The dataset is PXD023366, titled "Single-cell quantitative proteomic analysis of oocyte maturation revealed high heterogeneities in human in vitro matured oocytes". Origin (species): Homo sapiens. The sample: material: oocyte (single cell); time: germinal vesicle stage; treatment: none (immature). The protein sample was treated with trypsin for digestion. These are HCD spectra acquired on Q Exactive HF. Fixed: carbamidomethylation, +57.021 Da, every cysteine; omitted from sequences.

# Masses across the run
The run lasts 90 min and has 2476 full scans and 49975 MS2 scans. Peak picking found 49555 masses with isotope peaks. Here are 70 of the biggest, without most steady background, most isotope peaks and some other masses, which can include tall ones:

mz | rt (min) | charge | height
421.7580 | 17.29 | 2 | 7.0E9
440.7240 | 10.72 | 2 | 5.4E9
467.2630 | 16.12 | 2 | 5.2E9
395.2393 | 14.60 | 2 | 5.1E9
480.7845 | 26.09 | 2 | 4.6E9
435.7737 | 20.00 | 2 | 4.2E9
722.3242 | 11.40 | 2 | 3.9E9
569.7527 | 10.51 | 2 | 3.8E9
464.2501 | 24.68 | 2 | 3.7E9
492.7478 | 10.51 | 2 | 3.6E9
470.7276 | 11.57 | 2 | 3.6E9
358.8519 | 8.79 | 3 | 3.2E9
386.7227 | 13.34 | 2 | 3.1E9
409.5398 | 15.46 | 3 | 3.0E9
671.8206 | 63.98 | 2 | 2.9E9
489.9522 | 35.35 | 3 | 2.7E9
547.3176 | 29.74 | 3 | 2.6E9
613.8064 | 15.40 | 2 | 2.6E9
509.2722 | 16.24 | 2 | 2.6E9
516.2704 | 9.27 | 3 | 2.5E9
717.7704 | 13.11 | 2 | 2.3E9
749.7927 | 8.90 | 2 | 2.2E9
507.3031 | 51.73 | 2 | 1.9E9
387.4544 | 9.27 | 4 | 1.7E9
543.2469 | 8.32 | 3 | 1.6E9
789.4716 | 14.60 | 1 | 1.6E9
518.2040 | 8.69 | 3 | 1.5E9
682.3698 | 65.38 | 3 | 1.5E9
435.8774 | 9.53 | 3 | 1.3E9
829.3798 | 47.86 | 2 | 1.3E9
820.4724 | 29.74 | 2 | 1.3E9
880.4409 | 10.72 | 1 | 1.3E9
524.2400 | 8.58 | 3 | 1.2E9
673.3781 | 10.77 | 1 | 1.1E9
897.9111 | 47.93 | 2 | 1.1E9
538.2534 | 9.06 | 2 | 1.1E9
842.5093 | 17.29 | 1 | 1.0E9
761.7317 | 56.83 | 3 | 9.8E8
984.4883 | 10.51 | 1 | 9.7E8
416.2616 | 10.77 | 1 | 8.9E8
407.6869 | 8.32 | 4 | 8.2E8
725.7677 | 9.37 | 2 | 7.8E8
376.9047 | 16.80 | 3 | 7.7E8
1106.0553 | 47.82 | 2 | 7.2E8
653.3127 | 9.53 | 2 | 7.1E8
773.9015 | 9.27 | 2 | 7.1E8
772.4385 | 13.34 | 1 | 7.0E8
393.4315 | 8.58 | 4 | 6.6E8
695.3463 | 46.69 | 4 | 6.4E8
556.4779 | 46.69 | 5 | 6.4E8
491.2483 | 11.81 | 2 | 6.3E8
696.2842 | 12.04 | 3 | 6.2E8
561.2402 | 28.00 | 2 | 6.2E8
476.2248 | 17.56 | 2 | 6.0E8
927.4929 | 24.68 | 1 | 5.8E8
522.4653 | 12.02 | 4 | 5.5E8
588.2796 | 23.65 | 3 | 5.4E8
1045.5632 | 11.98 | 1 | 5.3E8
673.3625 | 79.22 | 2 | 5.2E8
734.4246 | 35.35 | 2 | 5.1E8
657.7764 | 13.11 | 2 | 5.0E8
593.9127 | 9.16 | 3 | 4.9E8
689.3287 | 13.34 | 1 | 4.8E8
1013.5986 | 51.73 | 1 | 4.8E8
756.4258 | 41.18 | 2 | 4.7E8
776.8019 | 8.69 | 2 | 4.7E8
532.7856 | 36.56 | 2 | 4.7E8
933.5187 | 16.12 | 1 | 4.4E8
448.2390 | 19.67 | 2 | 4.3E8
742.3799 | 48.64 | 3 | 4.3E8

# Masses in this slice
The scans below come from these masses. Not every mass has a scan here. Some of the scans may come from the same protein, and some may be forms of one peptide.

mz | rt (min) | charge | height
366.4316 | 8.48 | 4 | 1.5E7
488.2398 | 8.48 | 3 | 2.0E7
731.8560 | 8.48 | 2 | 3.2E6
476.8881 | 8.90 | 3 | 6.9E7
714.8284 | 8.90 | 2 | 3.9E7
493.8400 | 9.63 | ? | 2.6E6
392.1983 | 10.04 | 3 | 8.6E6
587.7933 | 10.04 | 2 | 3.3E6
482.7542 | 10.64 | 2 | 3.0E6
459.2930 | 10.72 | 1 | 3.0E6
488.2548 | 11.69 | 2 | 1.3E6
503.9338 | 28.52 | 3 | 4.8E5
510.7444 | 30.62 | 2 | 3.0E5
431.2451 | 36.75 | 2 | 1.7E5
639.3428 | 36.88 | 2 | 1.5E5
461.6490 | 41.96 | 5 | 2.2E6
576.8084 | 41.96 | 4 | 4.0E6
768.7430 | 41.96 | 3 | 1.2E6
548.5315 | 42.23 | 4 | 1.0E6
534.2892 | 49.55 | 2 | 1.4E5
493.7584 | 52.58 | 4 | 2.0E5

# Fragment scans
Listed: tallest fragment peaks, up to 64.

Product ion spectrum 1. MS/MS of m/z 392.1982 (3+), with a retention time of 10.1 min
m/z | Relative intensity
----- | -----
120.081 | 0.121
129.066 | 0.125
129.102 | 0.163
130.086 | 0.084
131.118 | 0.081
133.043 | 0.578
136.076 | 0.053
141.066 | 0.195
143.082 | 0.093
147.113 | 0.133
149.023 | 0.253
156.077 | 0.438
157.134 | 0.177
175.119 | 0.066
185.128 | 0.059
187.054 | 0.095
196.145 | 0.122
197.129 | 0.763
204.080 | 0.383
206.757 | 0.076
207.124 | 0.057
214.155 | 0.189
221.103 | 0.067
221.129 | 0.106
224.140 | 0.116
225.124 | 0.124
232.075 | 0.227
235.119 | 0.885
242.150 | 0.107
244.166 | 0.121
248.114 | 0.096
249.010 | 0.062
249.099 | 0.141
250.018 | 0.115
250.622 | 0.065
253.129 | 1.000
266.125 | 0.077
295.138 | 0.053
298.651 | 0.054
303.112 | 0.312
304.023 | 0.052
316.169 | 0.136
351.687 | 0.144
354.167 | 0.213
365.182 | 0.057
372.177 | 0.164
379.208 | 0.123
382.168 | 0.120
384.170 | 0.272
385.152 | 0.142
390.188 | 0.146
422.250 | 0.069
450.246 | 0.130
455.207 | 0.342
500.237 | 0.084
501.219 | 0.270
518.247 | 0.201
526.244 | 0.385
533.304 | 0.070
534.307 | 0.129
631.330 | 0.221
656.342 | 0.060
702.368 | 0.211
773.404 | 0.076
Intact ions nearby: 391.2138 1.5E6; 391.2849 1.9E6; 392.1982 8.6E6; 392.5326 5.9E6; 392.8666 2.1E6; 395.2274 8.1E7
Interpretation: QLCAALQHPH (0.99)
Protein: NACHT, LRR and PYD domains-containing protein 9 (NLRP9, Q7RTR0)
Annotation: 156.077 = y1 | 253.129 = y2 | 390.188 = y3 | 518.247 = y4 | 631.330 = y5 | 316.169 = y5^2+ | 702.368 = y6 | 351.687 = y6^2+ | 773.404 = y7 | 242.150 = b2 | 235.119 = y2-H2O | 372.177 = y3-H2O | 500.237 = y4-H2O | 501.219 = y4-NH3 | 224.140 = b2-H2O | 225.124 = b2-NH3 | 384.170 = b3-H2O | 385.152 = b3-NH3 | 455.207 = b4-H2O | 526.244 = b5-H2O | 214.155 = a2 | 303.112 = int CAA | 379.208 = int LQH | 450.246 = int ALQH | 133.043 = Imm-C(cam)

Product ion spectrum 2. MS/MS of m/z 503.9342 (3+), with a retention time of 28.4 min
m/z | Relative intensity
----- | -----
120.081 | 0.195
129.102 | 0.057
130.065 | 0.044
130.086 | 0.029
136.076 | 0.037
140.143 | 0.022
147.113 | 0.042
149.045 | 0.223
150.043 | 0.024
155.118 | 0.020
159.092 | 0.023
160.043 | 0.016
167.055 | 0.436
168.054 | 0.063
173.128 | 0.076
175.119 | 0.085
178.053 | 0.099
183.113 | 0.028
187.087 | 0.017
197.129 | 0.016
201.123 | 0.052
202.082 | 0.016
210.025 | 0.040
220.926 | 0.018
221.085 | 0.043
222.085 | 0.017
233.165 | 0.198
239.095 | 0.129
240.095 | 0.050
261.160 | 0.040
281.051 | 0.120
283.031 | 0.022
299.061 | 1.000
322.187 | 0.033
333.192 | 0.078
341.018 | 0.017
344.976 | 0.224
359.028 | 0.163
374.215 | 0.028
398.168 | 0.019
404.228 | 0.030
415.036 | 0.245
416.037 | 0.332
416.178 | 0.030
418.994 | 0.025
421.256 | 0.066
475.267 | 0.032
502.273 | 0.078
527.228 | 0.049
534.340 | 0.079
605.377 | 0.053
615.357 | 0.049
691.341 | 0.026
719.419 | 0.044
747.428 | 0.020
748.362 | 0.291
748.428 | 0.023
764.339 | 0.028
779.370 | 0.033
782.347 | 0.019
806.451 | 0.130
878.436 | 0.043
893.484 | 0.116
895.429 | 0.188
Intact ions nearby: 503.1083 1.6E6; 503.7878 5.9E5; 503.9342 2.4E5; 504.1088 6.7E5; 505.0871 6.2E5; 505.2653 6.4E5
Interpretation: HEM[Oxidation]LPASLIQAQR (0.90)
Protein: 6-phosphogluconate dehydrogenase, decarboxylating (PGD, P52209)
Annotation: 175.119 = y1 | 374.215 = y3 | 502.273 = y4 | 615.357 = y5 | 527.228 = b4 | 782.347 = b7 | 895.429 = b8 | 764.339 = b7-H2O
Further peaks fit a co-eluting peptide: LSSNALVFR (2+, m/z 503.79): 201.123 = b2 | 322.187 = y2 | 421.256 = y3 | 534.340 = y4 | 605.377 = y5 | 719.419 = y6 | 806.451 = y7 | 893.484 = y8

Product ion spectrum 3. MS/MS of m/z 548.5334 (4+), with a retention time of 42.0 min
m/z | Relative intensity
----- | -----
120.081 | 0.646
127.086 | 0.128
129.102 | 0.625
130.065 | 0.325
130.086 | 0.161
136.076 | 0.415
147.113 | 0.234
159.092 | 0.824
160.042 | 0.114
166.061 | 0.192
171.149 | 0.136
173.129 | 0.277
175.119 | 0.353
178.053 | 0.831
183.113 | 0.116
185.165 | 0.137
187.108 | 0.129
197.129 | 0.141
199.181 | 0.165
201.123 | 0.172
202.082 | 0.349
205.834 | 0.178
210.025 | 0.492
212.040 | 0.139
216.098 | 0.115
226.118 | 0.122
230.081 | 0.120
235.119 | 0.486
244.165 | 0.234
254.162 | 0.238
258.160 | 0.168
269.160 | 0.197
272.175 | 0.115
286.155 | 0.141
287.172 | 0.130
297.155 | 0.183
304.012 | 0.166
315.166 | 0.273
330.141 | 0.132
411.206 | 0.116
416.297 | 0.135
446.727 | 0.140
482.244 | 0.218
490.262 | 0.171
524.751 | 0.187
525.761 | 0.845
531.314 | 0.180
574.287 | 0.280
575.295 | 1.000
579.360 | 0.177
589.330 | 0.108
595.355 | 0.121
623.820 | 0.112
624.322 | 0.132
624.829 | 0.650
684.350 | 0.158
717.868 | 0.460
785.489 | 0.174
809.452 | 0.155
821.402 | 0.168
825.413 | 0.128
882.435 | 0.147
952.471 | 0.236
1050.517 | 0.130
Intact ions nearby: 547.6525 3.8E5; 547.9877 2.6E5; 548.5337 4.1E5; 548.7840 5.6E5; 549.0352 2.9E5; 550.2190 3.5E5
Interpretation: PHLTISHGPWIDEEYKIR (0.40); else something else (0.60)
Protein: NACHT, LRR and PYD domains-containing protein 9 (NLRP9, Q7RTR0), if the peptide is right
Annotation: 175.119 = y1 | 416.297 = y3 | 579.360 = y4 | 952.471 = y7 | 235.119 = b2 | 136.076 = Imm-Y | 159.092 = Imm-W

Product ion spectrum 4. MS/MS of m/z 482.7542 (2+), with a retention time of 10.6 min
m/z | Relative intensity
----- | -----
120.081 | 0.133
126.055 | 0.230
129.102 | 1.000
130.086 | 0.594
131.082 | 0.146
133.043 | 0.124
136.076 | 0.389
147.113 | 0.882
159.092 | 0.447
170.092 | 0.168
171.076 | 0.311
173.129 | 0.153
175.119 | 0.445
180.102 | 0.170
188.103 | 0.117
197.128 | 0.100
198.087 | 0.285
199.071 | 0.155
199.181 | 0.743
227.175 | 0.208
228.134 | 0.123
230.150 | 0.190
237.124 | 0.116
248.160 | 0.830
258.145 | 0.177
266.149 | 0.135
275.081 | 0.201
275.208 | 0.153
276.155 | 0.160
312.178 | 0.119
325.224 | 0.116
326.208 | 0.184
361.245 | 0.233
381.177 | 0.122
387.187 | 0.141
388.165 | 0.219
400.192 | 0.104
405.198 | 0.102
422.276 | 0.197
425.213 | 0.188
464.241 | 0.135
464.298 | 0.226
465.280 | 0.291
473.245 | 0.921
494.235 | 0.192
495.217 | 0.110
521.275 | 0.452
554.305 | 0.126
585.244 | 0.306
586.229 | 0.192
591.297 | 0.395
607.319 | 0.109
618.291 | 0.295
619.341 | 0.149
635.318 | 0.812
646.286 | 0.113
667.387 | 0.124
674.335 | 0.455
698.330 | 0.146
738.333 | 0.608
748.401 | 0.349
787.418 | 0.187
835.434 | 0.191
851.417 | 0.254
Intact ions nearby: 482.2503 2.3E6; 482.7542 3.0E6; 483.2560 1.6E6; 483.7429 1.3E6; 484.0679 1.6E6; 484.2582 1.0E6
Interpretation: ILM[Oxidation]SVEEK (0.98)
Protein: NACHT, LRR and PYD domains-containing protein 9 (NLRP9, Q7RTR0)
Annotation: 147.113 = y1 | 276.155 = y2 | 405.198 = y3 | 591.297 = y5 | 738.333 = y6 | 851.417 = y7 | 227.175 = b2 | 129.102 = y1-H2O | 130.086 = y1-NH3 | 258.145 = y2-H2O | 387.187 = y3-H2O | 674.335 = y6-CH4SO | 787.418 = y7-CH4SO | 199.181 = a2
Further peaks fit a co-eluting peptide: QSLNCLTK (2+, m/z 482.25): 248.160 = y2 | 361.245 = y3 | 521.275 = y4 | 635.318 = y5 | 748.401 = y6 | 835.434 = y7

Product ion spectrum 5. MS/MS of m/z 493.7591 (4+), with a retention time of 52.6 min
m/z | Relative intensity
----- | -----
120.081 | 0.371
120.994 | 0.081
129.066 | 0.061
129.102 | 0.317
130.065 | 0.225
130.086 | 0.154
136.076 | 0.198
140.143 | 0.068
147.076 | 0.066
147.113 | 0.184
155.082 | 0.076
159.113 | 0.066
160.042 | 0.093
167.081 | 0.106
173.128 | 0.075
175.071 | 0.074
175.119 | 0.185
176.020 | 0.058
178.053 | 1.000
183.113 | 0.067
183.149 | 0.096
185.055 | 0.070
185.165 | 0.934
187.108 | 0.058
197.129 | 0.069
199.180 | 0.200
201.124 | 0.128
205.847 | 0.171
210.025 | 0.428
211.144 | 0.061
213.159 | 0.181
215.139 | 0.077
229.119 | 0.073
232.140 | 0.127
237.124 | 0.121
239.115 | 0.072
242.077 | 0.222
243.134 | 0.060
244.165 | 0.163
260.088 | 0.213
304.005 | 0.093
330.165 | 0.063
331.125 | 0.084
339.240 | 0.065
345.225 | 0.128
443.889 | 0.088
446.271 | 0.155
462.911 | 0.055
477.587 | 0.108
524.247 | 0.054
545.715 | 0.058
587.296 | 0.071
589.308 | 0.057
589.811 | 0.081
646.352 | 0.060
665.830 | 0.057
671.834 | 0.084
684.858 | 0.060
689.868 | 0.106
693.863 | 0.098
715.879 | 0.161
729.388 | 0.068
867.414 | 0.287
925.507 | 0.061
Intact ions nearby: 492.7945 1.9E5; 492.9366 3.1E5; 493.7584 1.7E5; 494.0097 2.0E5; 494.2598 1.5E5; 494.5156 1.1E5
Interpretation: VLDSGAPIKIPVGPETLGR with an iron(III) ion in place of three protons (+52.911 Da); the site is not settled (0.40); else something else (0.60)
Protein: ATP synthase F(1) complex subunit beta, mitochondrial (ATP5F1B, P06576), if the peptide is right
Annotation: 175.119 = y1 | 232.140 = y2 | 345.225 = y3 | 446.271 = y4 | 729.388 = y7 | 925.507 = y9 | 213.159 = b2 | 185.165 = a2 | 339.240 = int PIK

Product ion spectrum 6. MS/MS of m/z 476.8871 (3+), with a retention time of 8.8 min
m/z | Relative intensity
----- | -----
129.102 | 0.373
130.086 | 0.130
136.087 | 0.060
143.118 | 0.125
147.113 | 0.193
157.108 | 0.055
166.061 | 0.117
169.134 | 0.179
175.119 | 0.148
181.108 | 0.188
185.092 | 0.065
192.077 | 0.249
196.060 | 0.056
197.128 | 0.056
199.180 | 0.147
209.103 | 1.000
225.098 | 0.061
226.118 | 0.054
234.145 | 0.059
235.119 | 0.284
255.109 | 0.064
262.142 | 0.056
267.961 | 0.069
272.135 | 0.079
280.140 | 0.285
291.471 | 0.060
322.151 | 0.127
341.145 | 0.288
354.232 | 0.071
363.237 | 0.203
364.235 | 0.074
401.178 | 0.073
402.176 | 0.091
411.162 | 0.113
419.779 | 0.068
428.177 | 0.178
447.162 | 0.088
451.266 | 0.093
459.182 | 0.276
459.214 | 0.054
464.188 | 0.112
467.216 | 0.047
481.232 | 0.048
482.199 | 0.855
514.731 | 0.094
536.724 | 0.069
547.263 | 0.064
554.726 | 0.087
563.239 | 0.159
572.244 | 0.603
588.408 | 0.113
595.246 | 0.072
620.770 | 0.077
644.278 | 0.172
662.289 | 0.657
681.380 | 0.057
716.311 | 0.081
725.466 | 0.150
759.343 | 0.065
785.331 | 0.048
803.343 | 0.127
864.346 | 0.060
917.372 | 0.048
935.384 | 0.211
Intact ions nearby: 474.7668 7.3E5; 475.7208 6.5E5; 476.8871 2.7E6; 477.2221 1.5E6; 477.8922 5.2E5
Interpretation: AHASDPHSPQDPVA (0.99)
Protein: Oocyte-expressed protein homolog (OOEP, A6NGQ2)
Annotation: 209.103 = b2 | 280.140 = b3 | 482.199 = b5 | 716.311 = b7 | 803.343 = b8 | 402.176 = b8^2+ | 514.731 = b10^2+ | 572.244 = b11^2+ | 620.770 = b12^2+ | 464.188 = b5-H2O | 785.331 = b8-H2O | 563.239 = b11-H2O^2+ | 181.108 = a2 | 322.151 = int PHS | 341.145 = int PQD | 411.162 = int HASD | 428.177 = int SPQD | 547.263 = int PHSPQ | 662.289 = int PHSPQD
Further peaks fit a co-eluting peptide: ILHSLLKK (2+, m/z 476.32): 147.113 = y1 | 364.235 = b3 | 451.266 = b4 | 588.408 = y5 | 725.466 = y6

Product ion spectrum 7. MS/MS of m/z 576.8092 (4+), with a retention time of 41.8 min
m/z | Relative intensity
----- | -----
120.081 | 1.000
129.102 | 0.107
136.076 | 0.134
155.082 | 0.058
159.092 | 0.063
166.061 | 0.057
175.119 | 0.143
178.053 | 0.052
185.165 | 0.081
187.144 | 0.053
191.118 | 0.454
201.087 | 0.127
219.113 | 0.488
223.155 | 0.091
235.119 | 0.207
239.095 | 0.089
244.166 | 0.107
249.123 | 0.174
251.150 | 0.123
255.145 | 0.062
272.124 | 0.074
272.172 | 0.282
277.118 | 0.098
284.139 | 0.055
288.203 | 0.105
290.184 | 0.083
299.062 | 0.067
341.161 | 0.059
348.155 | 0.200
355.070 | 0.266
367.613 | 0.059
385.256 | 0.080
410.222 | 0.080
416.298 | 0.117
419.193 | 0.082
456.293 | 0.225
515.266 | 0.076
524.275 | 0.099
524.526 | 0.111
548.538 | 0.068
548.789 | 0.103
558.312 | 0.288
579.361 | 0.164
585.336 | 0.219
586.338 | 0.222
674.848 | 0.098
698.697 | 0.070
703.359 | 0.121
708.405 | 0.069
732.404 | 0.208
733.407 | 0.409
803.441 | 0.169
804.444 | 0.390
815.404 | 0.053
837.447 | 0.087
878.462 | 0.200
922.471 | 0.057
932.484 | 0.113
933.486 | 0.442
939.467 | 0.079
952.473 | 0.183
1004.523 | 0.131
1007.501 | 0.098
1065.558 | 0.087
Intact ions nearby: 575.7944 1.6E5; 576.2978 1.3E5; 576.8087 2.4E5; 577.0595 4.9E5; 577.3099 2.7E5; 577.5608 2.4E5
Interpretation: IPHLTISHGPWIDEEYKIR (0.99)
Protein: NACHT, LRR and PYD domains-containing protein 9 (NLRP9, Q7RTR0)
Annotation: 175.119 = y1 | 288.203 = y2 | 416.298 = y3 | 579.361 = y4 | 290.184 = y4^2+ | 708.405 = y5 | 837.447 = y6 | 952.473 = y7 | 1065.558 = y8 | 674.848 = y10^2+ | 703.359 = y11^2+ | 815.404 = y13^2+ | 922.471 = y15^2+ | 698.697 = y17^3+ | 548.538 = y18^4+ | 410.222 = y6-H2O^2+ | 524.275 = y8-H2O^2+ | 136.076 = Imm-Y | 159.092 = Imm-W | 548.789 = y18^4+ isotope

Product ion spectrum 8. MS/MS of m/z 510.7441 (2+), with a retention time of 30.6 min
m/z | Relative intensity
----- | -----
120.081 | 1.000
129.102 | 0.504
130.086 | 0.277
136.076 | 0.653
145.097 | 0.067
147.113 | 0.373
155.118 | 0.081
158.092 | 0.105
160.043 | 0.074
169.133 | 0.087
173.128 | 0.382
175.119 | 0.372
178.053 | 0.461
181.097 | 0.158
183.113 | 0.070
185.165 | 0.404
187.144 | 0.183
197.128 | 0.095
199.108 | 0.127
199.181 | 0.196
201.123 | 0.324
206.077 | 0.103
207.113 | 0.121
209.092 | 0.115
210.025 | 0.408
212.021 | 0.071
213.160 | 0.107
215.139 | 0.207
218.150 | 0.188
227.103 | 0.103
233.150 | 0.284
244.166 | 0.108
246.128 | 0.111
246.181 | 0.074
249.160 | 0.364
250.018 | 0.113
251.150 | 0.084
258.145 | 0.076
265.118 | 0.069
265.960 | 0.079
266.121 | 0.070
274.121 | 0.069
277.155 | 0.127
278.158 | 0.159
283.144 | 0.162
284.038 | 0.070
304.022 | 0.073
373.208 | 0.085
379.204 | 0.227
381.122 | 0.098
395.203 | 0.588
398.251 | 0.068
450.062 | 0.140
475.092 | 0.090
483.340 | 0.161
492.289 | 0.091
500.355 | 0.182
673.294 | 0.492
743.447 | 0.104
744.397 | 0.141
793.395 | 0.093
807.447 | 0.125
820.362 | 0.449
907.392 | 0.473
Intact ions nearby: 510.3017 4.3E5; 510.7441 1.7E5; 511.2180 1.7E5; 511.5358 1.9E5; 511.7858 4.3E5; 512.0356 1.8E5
Interpretation: LSFYDGYR (0.99)
Protein: 6-phosphogluconate dehydrogenase, decarboxylating (PGD, P52209)
Annotation: 175.119 = y1 | 395.203 = y3 | 673.294 = y5 | 820.362 = y6 | 907.392 = y7 | 201.123 = b2 | 158.092 = y1-NH3 | 183.113 = b2-H2O | 173.128 = a2 | 120.081 = Imm-F | 136.076 = Imm-Y

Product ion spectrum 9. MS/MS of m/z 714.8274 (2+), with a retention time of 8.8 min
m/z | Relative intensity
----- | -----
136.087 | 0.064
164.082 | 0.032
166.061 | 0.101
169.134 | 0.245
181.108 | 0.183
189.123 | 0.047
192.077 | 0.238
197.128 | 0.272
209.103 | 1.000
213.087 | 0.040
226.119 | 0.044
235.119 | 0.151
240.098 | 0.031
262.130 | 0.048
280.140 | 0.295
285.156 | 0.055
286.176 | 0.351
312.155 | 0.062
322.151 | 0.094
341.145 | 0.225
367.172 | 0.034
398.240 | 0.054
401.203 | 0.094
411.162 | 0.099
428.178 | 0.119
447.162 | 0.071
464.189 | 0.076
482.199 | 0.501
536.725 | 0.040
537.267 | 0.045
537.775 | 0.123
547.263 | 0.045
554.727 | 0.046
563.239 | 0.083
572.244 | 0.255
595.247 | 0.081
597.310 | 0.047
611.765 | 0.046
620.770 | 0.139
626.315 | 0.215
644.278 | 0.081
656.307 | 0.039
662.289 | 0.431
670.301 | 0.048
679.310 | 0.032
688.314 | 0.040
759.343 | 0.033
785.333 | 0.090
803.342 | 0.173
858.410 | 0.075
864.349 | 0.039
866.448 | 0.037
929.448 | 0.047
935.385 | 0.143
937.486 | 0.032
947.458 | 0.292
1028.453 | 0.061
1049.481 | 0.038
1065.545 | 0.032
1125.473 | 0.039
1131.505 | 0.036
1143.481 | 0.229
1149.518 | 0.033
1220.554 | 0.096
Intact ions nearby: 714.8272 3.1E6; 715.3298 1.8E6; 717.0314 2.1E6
Same neutral mass as scan 6, at another charge and at about the same time. Shared peaks include that scan's b2, b3, b5, b8, b11^2+ and b12^2+.
Interpretation: AHASDPHSPQDPVA (0.99)
Protein: Oocyte-expressed protein homolog (OOEP, A6NGQ2)
Annotation: 189.123 = y2 | 286.176 = y3 | 401.203 = y4 | 626.315 = y6 | 947.458 = y9 | 1149.518 = y11 | 1220.554 = y12 | 679.310 = y13^2+ | 209.103 = b2 | 280.140 = b3 | 367.172 = b4 | 482.199 = b5 | 803.342 = b8 | 1028.453 = b10 | 1143.481 = b11 | 572.244 = b11^2+ | 620.770 = b12^2+ | 670.301 = b13^2+ | 929.448 = y9-H2O | 1131.505 = y11-H2O | 262.130 = b3-H2O | 464.189 = b5-H2O | 785.333 = b8-H2O | 1125.473 = b11-H2O | 563.239 = b11-H2O^2+ | 611.765 = b12-H2O^2+ | 181.108 = a2 | 169.134 = int PV-CO | 197.128 = int PV | 213.087 = int DP | 226.119 = int PQ | 235.119 = int PH | 312.155 = int DPV | 322.151 = int PHS | 341.145 = int PQD | 411.162 = int HASD | 428.178 = int SPQD | 537.267 = int PQDPV | 547.263 = int PHSPQ | 662.289 = int PHSPQD

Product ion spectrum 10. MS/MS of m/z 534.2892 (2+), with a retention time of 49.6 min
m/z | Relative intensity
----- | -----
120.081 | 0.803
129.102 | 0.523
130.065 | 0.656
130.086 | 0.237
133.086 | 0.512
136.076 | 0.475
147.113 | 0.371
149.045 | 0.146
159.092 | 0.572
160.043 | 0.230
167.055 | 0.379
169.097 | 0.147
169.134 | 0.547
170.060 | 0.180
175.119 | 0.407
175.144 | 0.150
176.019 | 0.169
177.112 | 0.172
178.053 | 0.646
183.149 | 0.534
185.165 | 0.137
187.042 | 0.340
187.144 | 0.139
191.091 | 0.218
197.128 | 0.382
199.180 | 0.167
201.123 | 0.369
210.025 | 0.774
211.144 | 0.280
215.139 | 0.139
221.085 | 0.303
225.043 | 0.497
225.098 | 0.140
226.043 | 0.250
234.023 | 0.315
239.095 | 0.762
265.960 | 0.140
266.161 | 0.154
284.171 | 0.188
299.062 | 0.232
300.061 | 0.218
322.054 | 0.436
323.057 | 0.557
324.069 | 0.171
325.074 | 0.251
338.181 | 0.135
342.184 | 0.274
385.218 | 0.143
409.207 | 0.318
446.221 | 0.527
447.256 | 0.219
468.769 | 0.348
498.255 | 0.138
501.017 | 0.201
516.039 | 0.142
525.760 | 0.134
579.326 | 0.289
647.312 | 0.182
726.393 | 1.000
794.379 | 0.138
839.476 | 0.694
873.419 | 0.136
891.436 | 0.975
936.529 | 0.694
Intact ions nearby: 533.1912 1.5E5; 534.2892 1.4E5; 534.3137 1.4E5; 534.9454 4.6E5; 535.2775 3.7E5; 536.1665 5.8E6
Interpretation: MPLFQIYR (0.99)
Protein: Protein DOP1B (DOP1B, Q9Y3R5)
Annotation: 175.119 = y1 | 338.181 = y2 | 579.326 = y4 | 726.393 = y5 | 839.476 = y6 | 936.529 = y7 | 468.769 = y7^2+ | 342.184 = b3 | 120.081 = Imm-F | 136.076 = Imm-Y

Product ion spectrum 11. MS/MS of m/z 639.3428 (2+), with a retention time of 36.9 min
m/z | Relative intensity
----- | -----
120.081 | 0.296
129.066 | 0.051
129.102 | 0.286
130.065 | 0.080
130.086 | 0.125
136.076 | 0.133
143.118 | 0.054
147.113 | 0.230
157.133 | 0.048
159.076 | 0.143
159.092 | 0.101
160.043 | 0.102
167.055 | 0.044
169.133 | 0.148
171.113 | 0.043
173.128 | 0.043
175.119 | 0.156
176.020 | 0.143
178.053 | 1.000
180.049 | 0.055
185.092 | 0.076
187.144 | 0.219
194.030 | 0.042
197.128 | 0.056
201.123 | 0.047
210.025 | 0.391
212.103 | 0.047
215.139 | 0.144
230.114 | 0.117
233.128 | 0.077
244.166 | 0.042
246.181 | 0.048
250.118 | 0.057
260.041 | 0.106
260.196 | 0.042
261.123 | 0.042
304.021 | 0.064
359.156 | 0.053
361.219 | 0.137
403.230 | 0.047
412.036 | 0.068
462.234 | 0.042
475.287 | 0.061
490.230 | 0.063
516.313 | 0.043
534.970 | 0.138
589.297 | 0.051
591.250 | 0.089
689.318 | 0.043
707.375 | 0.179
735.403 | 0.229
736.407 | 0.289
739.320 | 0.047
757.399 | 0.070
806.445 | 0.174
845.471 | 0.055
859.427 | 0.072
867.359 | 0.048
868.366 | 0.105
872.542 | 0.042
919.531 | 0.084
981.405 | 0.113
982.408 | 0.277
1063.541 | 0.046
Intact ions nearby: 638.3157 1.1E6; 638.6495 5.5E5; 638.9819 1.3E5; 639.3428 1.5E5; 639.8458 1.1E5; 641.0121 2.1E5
Interpretation: TLAM[Oxidation]DTILANAK (0.90)
Protein: Glucosamine-6-phosphate deaminase 2 (GNPDA2, Q8TDQ7)
Annotation: 147.113 = y1 | 403.230 = y4 | 516.313 = y5 | 845.471 = y8 | 1063.541 = y10 | 215.139 = b2 | 129.102 = y1-H2O | 130.086 = y1-NH3 | 201.123 = y2-NH3 | 197.128 = b2-H2O | 187.144 = a2

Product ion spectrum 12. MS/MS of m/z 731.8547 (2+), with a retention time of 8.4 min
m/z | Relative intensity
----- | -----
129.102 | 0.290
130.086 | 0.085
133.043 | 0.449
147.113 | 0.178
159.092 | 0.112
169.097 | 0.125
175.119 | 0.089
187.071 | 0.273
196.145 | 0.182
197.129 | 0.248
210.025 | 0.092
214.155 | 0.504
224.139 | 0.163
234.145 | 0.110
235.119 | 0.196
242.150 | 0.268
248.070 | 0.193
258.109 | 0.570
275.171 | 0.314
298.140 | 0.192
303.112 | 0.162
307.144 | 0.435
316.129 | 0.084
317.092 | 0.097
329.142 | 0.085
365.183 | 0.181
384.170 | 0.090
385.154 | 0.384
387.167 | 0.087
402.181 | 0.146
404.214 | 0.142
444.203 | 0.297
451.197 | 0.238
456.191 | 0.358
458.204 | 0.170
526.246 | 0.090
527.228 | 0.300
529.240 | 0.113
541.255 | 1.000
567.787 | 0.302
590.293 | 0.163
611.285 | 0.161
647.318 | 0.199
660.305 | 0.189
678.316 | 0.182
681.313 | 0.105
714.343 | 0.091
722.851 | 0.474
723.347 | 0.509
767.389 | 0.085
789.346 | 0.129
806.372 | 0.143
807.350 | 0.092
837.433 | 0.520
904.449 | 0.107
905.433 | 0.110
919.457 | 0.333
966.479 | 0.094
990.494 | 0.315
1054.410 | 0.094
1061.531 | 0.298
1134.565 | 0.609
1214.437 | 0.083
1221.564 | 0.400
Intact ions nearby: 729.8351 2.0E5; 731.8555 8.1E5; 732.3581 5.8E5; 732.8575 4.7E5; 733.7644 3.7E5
Compared with scan 1, this peptide measures about 288.12 Da heavier. The peaks in common include that scan's b2. Shifted by that mass: scan 1's y1 to 444.203 (y3 here), y2 to 541.255 (y4 here), y3 to 678.316 (y5 here), y4 to 806.372 (y6 here), y5 to 919.457 (y7 here).
Interpretation: QLCAALQHPHCK (0.99)
Protein: NACHT, LRR and PYD domains-containing protein 9 (NLRP9, Q7RTR0)
Annotation: 147.113 = y1 | 307.144 = y2 | 444.203 = y3 | 541.255 = y4 | 678.316 = y5 | 806.372 = y6 | 919.457 = y7 | 990.494 = y8 | 1061.531 = y9 | 1221.564 = y10 | 611.285 = y10^2+ | 242.150 = b2 | 402.181 = b3 | 129.102 = y1-H2O | 130.086 = y1-NH3 | 789.346 = y6-NH3 | 224.139 = b2-H2O | 384.170 = b3-H2O | 385.154 = b3-NH3 | 456.191 = b4-NH3 | 526.246 = b5-H2O | 527.228 = b5-NH3 | 767.389 = b7-H2O | 904.449 = b8-H2O | 905.433 = b8-NH3 | 214.155 = a2 | 722.851 = prec-H2O^2+ | 723.347 = prec-NH3^2+ | 235.119 = int HP | 303.112 = int CAA | 133.043 = Imm-C(cam)

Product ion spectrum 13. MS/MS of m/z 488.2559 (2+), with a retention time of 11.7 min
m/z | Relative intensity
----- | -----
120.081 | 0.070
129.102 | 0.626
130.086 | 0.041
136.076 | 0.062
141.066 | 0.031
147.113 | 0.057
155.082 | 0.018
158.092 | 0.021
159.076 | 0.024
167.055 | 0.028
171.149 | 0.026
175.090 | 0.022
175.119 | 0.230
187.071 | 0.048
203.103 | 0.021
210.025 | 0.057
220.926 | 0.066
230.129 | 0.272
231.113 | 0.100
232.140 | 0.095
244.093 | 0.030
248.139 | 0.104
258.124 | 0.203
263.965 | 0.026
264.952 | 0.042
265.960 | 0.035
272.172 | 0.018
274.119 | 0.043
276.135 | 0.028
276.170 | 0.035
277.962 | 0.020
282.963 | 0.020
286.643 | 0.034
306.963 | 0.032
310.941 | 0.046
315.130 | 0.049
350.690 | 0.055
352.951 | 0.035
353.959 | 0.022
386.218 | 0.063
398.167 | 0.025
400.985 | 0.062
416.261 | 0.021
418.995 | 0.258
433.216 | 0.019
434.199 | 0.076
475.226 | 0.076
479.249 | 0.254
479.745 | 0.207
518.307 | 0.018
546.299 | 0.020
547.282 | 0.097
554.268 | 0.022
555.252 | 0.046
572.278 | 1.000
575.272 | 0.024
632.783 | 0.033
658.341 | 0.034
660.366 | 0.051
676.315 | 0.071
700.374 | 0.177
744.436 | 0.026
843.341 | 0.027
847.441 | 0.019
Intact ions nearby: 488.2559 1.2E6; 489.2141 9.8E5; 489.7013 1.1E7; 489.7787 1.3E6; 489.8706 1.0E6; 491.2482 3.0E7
Interpretation: QFKPGQDR (0.99)
Protein: Glucosamine-6-phosphate deaminase 2 (GNPDA2, Q8TDQ7)
Annotation: 175.119 = y1 | 475.226 = y4 | 572.278 = y5 | 286.643 = y5^2+ | 700.374 = y6 | 350.690 = y6^2+ | 847.441 = y7 | 276.135 = b2 | 158.092 = y1-NH3 | 554.268 = y5-H2O | 555.252 = y5-NH3 | 258.124 = b2-H2O | 386.218 = b3-H2O | 248.139 = a2 | 479.249 = prec-H2O^2+ | 479.745 = prec-NH3^2+ | 155.082 = int PG | 244.093 = int QD | 276.170 = int FK | 398.167 = int PGQD | 120.081 = Imm-F

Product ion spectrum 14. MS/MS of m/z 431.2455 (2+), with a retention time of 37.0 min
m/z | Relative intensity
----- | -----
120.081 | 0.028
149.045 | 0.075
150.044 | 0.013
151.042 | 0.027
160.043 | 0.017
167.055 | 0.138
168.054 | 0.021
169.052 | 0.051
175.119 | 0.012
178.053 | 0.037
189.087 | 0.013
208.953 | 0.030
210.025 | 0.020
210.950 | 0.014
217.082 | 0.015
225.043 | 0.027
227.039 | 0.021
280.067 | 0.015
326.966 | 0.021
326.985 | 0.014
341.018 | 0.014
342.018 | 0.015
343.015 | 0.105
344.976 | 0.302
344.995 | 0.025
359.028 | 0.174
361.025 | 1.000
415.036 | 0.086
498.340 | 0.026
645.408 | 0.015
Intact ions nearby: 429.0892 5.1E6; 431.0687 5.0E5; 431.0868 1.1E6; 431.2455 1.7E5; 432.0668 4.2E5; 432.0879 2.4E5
Interpretation: SEFPLLR (0.90)
Protein: Protein DOP1B (DOP1B, Q9Y3R5)
Annotation: 175.119 = y1 | 498.340 = y4 | 645.408 = y5 | 217.082 = b2 | 189.087 = a2 | 120.081 = Imm-F

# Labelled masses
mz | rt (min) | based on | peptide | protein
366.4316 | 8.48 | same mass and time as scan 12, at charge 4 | QLCAALQHPHCK | NLRP9
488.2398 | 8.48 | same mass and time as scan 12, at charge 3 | QLCAALQHPHCK | NLRP9
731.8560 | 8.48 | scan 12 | QLCAALQHPHCK | NLRP9
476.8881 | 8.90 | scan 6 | AHASDPHSPQDPVA | OOEP
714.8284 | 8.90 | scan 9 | AHASDPHSPQDPVA | OOEP
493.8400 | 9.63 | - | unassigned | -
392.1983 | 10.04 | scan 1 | QLCAALQHPH | NLRP9
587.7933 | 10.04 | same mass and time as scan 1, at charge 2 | QLCAALQHPH | NLRP9
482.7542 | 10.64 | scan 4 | ILM[Oxidation]SVEEK | NLRP9
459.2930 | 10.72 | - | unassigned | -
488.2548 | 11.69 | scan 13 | QFKPGQDR | GNPDA2
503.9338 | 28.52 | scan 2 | HEM[Oxidation]LPASLIQAQR | PGD
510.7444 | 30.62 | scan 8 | LSFYDGYR | PGD
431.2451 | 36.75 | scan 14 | SEFPLLR | DOP1B
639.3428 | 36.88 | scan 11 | TLAM[Oxidation]DTILANAK | GNPDA2
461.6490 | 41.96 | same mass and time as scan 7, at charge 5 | IPHLTISHGPWIDEEYKIR | NLRP9
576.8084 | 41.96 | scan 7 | IPHLTISHGPWIDEEYKIR | NLRP9
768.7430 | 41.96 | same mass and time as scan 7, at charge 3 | IPHLTISHGPWIDEEYKIR | NLRP9
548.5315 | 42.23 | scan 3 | PHLTISHGPWIDEEYKIR (only a guess) | NLRP9, if the peptide is right
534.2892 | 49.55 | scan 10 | MPLFQIYR | DOP1B
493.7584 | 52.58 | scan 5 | VLDSGAPIKIPVGPETLGR with an iron(III) ion in place of three protons (+52.911 Da); the site is not settled (only a guess) | ATP5F1B, if the peptide is right

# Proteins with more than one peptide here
- Scans 1, 4, 7 and 12: 4 peptides of NACHT, LRR and PYD domains-containing protein 9 (NLRP9, Q7RTR0). These scans cover residues 875-886 and 961-987 of its 991 residues. Scan 3 may belong here too.
- Scans 2 and 8: 2 peptides of 6-phosphogluconate dehydrogenase, decarboxylating (PGD, P52209). These scans cover residues 427-447 of its 483 residues.
- Scans 10 and 14: 2 peptides of Protein DOP1B (DOP1B, Q9Y3R5). These scans cover residues 2167-2174 and 2227-2233 of its 2298 residues.
- Scans 11 and 13: 2 peptides of Glucosamine-6-phosphate deaminase 2 (GNPDA2, Q8TDQ7). These scans cover residues 26-33 and 161-172 of its 276 residues.